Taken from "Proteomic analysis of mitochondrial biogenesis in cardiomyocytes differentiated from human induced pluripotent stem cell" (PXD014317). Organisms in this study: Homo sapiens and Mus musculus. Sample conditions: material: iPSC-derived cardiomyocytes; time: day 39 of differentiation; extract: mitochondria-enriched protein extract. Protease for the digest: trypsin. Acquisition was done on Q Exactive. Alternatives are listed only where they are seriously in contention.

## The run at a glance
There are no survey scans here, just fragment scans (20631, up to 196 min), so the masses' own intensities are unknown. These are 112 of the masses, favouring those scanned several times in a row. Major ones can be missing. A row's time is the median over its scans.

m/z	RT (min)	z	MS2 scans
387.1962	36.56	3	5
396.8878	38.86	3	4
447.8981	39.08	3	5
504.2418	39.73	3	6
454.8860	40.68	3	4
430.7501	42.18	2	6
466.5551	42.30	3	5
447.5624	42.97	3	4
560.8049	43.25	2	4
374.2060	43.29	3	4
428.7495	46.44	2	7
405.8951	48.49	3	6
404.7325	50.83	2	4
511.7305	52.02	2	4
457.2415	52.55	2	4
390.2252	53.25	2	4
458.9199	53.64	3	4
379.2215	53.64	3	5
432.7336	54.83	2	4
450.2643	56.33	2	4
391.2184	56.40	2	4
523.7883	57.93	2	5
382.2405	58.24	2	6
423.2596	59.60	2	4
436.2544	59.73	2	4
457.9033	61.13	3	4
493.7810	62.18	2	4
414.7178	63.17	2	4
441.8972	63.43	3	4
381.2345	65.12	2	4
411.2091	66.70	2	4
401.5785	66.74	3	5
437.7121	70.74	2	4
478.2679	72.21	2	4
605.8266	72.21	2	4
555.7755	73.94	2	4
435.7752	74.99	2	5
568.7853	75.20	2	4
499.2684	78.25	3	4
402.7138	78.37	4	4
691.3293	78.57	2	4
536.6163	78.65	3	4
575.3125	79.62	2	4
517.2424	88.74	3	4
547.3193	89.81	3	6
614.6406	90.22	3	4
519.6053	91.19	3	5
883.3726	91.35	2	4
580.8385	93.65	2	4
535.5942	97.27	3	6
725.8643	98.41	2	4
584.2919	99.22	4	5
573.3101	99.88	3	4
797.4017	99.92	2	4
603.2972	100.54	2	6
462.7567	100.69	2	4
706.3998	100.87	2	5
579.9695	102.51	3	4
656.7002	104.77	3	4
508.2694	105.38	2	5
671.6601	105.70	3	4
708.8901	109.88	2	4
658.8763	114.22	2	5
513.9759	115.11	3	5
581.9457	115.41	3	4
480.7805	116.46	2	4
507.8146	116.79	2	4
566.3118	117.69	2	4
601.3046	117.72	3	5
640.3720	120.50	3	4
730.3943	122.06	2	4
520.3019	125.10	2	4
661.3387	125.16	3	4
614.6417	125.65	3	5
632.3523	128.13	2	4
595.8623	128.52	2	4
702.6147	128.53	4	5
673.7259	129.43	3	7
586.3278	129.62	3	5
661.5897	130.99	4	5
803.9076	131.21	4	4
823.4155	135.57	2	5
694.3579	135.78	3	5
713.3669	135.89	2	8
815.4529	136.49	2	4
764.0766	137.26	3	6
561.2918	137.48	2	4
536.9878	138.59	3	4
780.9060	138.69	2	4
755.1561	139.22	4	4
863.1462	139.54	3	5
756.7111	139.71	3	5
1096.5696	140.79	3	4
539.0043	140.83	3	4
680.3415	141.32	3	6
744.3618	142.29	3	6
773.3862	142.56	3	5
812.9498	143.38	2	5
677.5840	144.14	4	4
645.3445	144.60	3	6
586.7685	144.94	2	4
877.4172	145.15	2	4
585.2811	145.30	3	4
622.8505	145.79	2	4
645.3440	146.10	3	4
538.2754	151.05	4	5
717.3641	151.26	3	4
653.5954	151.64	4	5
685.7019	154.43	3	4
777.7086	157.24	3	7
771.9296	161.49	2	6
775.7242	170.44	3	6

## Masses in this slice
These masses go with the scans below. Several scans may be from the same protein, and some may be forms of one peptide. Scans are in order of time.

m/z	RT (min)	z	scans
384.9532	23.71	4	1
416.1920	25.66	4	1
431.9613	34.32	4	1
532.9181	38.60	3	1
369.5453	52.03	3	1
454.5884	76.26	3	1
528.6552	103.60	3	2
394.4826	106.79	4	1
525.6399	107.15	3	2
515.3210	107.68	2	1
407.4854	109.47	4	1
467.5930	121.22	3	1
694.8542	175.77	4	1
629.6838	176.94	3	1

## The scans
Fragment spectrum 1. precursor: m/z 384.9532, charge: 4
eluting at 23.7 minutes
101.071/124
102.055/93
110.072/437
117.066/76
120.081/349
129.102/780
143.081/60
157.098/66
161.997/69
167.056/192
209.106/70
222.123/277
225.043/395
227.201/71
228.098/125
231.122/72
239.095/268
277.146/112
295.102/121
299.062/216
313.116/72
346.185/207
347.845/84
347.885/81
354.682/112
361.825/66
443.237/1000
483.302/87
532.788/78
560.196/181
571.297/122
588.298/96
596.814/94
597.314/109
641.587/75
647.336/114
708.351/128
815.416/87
Identified fragments: y4 at 346.185, y5 at 443.237, y5++ at 222.123, y6 at 571.297, y7 at 708.351, y7++ at 354.682, y11++ at 596.814, y12++ at 647.336, b2 at 157.098, y11-NH3++ at 588.298, a2 at 129.102, imm. Q at 101.071, imm. E at 102.055, imm. H at 110.072, y11++ M+1 at 597.314
Possible peptides:
1. VGSTENIKHQPGGGR (firm, 99%)
From: Microtubule-associated protein 4 (MAP4, P27816)

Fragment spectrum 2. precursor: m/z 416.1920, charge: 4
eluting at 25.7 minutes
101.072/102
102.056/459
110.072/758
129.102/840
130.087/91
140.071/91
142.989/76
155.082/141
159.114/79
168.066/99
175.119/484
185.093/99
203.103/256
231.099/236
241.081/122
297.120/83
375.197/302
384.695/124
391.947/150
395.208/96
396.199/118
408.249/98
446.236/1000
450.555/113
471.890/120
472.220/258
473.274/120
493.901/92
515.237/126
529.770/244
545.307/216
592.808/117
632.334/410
Identified fragments: y1 at 175.119, y3 at 375.197, y4 at 446.236, y5 at 545.307, y6 at 632.334, b2 at 231.099, a2 at 203.103, imm. E at 102.056, imm. H at 110.072
Possible peptides:
1. TEEEKM[Oxidation]EHSVAAER (good, 90%)
From: Acyl-coenzyme A thioesterase 11 (ACOT11, Q8WXI4)

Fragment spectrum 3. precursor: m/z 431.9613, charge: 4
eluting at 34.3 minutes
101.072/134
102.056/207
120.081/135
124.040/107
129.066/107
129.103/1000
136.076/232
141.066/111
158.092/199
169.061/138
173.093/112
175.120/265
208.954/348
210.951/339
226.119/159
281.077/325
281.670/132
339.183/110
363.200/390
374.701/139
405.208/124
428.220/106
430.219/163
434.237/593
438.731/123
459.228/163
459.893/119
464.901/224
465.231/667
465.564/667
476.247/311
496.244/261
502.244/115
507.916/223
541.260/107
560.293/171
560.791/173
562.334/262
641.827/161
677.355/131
Identified fragments: y1 at 175.120, y3 at 363.200, y4 at 434.237, y5 at 562.334, y5++ at 281.670, y6 at 677.355, y6++ at 339.183, y7++ at 374.701, y8++ at 438.731, y9++ at 496.244, y10++ at 560.293, y11++ at 641.827, y11+++ at 428.220, y8-NH3++ at 430.219, b2-NH3 at 169.061, a2 at 158.092, imm. Q at 101.072, imm. E at 102.056, imm. Y at 136.076, y10++ M+1 at 560.791
Possible peptides:
1. NAEQYKDQADKASTR (firm, 99%)
From: Myosin-9 (MYH9, P35579)

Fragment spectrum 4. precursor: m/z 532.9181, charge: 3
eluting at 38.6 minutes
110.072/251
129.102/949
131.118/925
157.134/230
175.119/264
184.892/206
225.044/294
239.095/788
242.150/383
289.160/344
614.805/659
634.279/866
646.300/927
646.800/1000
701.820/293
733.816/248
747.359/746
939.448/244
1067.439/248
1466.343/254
Identified fragments: y1 at 175.119, y2 at 289.160, y5 at 634.279, y6 at 747.359, b2 at 242.150, y12-NH3++ at 733.816
Possible peptides:
1. LQGEM[Oxidation]M[Oxidation]KLSEENR (good, 90%)
From: Vesicle-associated membrane protein-associated protein A (VAPA, Q9P0L0)

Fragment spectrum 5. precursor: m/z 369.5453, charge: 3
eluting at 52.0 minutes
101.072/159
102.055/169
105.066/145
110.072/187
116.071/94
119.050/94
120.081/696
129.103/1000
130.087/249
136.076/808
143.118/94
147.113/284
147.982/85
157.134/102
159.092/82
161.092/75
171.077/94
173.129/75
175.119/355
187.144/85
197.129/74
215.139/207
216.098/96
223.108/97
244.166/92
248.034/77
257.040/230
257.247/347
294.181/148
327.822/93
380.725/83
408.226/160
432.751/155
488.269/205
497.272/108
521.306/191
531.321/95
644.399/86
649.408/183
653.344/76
Identified fragments: y1 at 147.113, y2 at 294.181, y3 at 408.226, y4 at 521.306, y5 at 649.408, y7++ at 432.751, y8++ at 497.272, y1-H2O at 129.103, y1-NH3 at 130.087, y6-NH3++ at 380.725, y8-H2O++ at 488.269, a2 at 215.139, imm. Q at 101.072, imm. E at 102.055, imm. F at 120.081
Possible peptides:
1. IESQKLNFK (firm, 99%)
From: Microtubule-associated protein 4 (MAP4, P27816)

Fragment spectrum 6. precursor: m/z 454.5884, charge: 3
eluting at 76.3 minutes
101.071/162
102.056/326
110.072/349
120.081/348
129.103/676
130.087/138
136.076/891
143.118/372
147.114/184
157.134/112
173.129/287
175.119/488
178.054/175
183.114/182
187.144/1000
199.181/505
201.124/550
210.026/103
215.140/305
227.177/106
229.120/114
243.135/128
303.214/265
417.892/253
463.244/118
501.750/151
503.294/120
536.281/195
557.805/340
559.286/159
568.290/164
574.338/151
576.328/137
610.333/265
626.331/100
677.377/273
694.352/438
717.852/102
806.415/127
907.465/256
Identified fragments: y1 at 175.119, y2 at 303.214, y3 at 463.244, y4 at 576.328, y5 at 677.377, y6 at 806.415, y7 at 907.465, y9++ at 568.290, b2 at 227.177, y9-H2O++ at 559.286, a2 at 199.181, imm. E at 102.056
Possible peptides:
1. LIEVTETIC[Carbamidomethyl]KR (firm, 99%)
From: Protein canopy homolog 3 (CNPY3, Q9BT09)

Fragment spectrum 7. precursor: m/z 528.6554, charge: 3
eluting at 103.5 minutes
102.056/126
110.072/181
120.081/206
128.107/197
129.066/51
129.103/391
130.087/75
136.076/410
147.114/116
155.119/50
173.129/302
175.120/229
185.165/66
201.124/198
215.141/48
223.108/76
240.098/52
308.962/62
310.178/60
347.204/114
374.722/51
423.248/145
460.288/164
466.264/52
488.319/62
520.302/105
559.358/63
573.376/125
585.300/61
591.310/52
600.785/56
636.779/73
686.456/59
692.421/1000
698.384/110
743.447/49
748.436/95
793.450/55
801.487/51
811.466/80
Identified fragments: y1 at 175.120, y3 at 347.204, y4 at 460.288, y5 at 573.376, y6 at 686.456, y12++ at 692.421, b2 at 201.124, a2 at 173.129, internal PTRTE at 585.300, internal PTRTEI at 698.384, imm. E at 102.056
Possible peptides:
1. VTPTRTEIIILATR (good, 90%)
From: Small ribosomal subunit protein uS3 (RPS3, P23396)

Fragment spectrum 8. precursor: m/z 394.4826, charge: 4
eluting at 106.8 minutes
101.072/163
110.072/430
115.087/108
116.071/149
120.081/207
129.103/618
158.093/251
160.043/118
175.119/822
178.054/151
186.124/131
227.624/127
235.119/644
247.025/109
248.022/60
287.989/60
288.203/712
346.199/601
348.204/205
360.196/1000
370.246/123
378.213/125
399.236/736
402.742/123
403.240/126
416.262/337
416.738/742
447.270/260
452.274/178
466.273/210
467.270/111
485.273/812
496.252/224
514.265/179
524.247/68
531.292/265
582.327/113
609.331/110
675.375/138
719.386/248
Identified fragments: y1 at 175.119, y2 at 288.203, y3 at 416.262, y4 at 531.292, b4 at 370.246, b5 at 485.273, b6 at 582.327, b7 at 719.386, b7++ at 360.196, b8++ at 416.738, b9++ at 466.273, y1-NH3 at 158.093, y3-NH3 at 399.236, y4-NH3 at 514.265, b3-H2O++ at 120.081, a2 at 101.072, internal GK at 186.124, internal PH at 235.119, internal PHL at 348.204, internal PHLV at 447.270, imm. H at 110.072
Possible peptides:
1. AGKLDPHLVLDQLR (firm, 99%)
From: Myosin-9 (MYH9, P35579) (or a close relative)

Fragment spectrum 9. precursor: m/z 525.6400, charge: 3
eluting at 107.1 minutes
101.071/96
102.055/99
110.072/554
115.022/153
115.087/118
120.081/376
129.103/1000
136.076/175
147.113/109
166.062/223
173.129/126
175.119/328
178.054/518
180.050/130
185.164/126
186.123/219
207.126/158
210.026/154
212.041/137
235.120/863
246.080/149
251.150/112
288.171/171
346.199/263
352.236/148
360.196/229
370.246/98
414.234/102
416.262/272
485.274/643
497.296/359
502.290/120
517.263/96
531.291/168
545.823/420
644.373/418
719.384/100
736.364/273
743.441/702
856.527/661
Same neutral mass as scan 8, in a different charge state and at about the same time. Shared peaks include that scan's b4, b5, b7, b7++, y1, y3 and y4.
Identified fragments: y1 at 175.119, y3 at 416.262, y4 at 531.291, y5 at 644.373, y6 at 743.441, y7 at 856.527, y8++ at 497.296, y9++ at 545.823, b4 at 370.246, b5 at 485.274, b7 at 719.384, b7++ at 360.196, b4-H2O at 352.236, a2 at 101.071, internal GK at 186.123, internal PH-CO at 207.126, internal PH at 235.120, internal HL at 251.150, internal GKLD at 414.234, imm. H at 110.072
Possible peptides:
1. AGKLDPHLVLDQLR (firm, 99%)
From: Myosin-9 (MYH9, P35579) (or a close relative)

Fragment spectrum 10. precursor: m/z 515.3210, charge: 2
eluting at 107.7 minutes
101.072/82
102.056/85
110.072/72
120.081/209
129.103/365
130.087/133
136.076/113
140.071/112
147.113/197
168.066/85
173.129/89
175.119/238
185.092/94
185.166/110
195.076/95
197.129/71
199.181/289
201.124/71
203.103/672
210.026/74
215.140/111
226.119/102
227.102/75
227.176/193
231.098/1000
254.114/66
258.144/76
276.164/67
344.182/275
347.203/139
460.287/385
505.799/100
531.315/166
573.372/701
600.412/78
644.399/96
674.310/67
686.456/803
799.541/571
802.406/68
Relative to scan 7, the neutral mass is about 554.32 Da lighter. Recurring here: scan 7's y1, y3, y4, y5 and y6.
Identified fragments: y1 at 175.119, y2 at 276.164, y3 at 347.203, y4 at 460.287, y5 at 573.372, y6 at 686.456, y7 at 799.541, b2 at 231.098, b3 at 344.182, a2 at 203.103, internal II-CO at 199.181, internal II at 227.176, imm. E at 102.056
Possible peptides:
1. TEIIILATR (firm, 99%)
From: Small ribosomal subunit protein uS3 (RPS3, P23396)

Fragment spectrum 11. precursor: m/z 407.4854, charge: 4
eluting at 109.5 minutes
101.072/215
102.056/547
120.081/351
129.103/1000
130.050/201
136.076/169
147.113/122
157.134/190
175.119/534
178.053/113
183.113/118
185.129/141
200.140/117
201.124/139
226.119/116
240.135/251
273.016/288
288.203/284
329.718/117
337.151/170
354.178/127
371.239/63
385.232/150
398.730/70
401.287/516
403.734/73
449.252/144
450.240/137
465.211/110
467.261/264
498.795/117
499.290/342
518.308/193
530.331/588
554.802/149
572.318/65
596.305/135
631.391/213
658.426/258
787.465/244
Identified fragments: y1 at 175.119, y2 at 288.203, y3 at 401.287, y4 at 530.331, y5 at 658.426, y5++ at 329.718, y6 at 787.465, y9++ at 572.318, y6-H2O++ at 385.232, y8-H2O++ at 498.795, y8-NH3++ at 499.290, b3-NH3 at 354.178, b4-NH3 at 467.261, b5-NH3 at 596.305, a1 at 101.072, imm. E at 102.056
Possible peptides:
1. QNKLEQVEKELLR (firm, 98%)
From: ATP synthase peripheral stalk subunit OSCP, mitochondrial (ATP5PO, P48047)

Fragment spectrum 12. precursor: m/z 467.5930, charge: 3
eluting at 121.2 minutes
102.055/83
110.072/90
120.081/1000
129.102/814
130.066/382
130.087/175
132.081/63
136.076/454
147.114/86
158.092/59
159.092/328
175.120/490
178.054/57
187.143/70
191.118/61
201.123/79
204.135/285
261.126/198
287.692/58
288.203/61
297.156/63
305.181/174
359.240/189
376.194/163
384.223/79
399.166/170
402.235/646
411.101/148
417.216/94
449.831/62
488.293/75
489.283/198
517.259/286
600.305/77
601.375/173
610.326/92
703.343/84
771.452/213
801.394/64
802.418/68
Identified fragments: y1 at 147.114, y2 at 204.135, y3 at 305.181, y4 at 402.235, y5 at 517.259, y6 at 703.343, b4 at 488.293, b5 at 601.375, y1-H2O at 129.102, y1-NH3 at 130.087, y4-H2O at 384.223, internal PWD at 399.166, imm. W at 159.092
Possible peptides:
1. VKIM[Oxidation]LPWDPTGK (firm, 99%)
From: Small ribosomal subunit protein uS3 (RPS3, P23396)

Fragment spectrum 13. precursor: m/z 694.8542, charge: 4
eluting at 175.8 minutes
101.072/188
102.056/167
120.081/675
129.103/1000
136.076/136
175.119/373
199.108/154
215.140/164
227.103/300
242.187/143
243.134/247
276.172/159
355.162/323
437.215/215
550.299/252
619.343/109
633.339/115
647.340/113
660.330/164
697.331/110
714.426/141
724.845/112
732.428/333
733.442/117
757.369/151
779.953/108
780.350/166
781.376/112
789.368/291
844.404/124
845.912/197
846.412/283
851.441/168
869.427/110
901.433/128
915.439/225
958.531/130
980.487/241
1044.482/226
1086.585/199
Identified fragments: y1 at 175.119, y3 at 437.215, y4 at 550.299, y5 at 697.331, y6 at 844.404, y7 at 915.439, y8 at 1044.482, y10++ at 660.330, y11++ at 724.845, y12++ at 789.368, y13++ at 845.912, b2 at 242.187, b6 at 732.428, b8 at 958.531, b9 at 1086.585, y5-CH4SO at 633.339, y7-CH4SO at 851.441, y8-CH4SO at 980.487, y12-CH4SO++ at 757.369, y14-NH3++ at 901.433, b6-H2O at 714.426, internal TP at 199.108, internal IE-CO at 215.140, internal PE at 227.103, internal IE at 243.134, internal FK at 276.172, internal PEQ at 355.162, imm. Q at 101.072, imm. E at 102.056, imm. F at 120.081, y13++ M+1 at 846.412
Possible peptides:
1. IKIEFTPEQIEEFKEAFM[Oxidation]LFDR (firm, 98%)
From: Myosin light chain 3 (MYL3, P08590)

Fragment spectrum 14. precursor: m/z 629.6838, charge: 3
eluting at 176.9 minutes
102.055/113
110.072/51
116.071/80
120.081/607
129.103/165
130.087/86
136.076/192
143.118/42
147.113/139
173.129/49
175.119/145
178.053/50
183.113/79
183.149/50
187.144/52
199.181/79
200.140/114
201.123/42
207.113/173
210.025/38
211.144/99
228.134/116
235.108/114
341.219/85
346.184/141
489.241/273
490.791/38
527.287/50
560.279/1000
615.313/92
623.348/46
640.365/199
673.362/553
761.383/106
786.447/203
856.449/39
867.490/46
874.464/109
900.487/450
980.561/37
Identified fragments: y1 at 175.119, y3 at 346.184, y4 at 489.241, y5 at 560.279, y6 at 673.362, y7 at 786.447, y8 at 900.487, b2 at 235.108, b7 at 761.383, b8 at 874.464, b8-H2O at 856.449, a2 at 207.113, internal PL-CO at 183.149, internal NL-CO at 200.140, internal PL at 211.144, internal NL at 228.134, internal NLI at 341.219, internal PLTTNL at 640.365, imm. F at 120.081
Possible peptides:
1. FSPLTTNLINLLAE[Methyl]NGR (good, 90%)
From: ATP synthase peripheral stalk subunit OSCP, mitochondrial (ATP5PO, P48047)

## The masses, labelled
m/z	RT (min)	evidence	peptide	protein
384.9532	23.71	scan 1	VGSTENIKHQPGGGR	MAP4
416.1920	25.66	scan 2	TEEEKM[Oxidation]EHSVAAER	ACOT11
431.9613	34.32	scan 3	NAEQYKDQADKASTR	MYH9
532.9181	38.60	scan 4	LQGEM[Oxidation]M[Oxidation]KLSEENR	VAPA
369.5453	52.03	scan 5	IESQKLNFK	MAP4
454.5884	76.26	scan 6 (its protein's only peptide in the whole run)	LIEVTETIC[Carbamidomethyl]KR	CNPY3 (rests on one peptide)
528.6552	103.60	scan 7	VTPTRTEIIILATR	RPS3
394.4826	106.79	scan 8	AGKLDPHLVLDQLR	MYH9 (or a close relative)
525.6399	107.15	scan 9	AGKLDPHLVLDQLR	MYH9 (or a close relative)
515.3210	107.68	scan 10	TEIIILATR	RPS3
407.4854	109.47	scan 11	QNKLEQVEKELLR	ATP5PO
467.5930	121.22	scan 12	VKIM[Oxidation]LPWDPTGK	RPS3
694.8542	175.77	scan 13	IKIEFTPEQIEEFKEAFM[Oxidation]LFDR	MYL3
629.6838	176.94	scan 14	FSPLTTNLINLLAE[Methyl]NGR	ATP5PO

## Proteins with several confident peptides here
- Scans 1 and 5: 2 peptides of Microtubule-associated protein 4 (MAP4, P27816). These scans cover residues 939-953 and 1056-1064 of its 1152 residues.
- Scans 3, 8 and 9: 2 peptides of Myosin-9 (MYH9, P35579). These scans cover residues 680-693 and 1857-1871 of its 1960 residues. 1 of the peptides could also come from a close relative.
- Scans 7, 10 and 12: 3 peptides of Small ribosomal subunit protein uS3 (RPS3, P23396). These scans cover residues 41-54 and 186-197 of its 243 residues.
- Scans 11 and 14: 2 peptides of ATP synthase peripheral stalk subunit OSCP, mitochondrial (ATP5PO, P48047). These scans cover residues 52-64 and 101-117 of its 213 residues.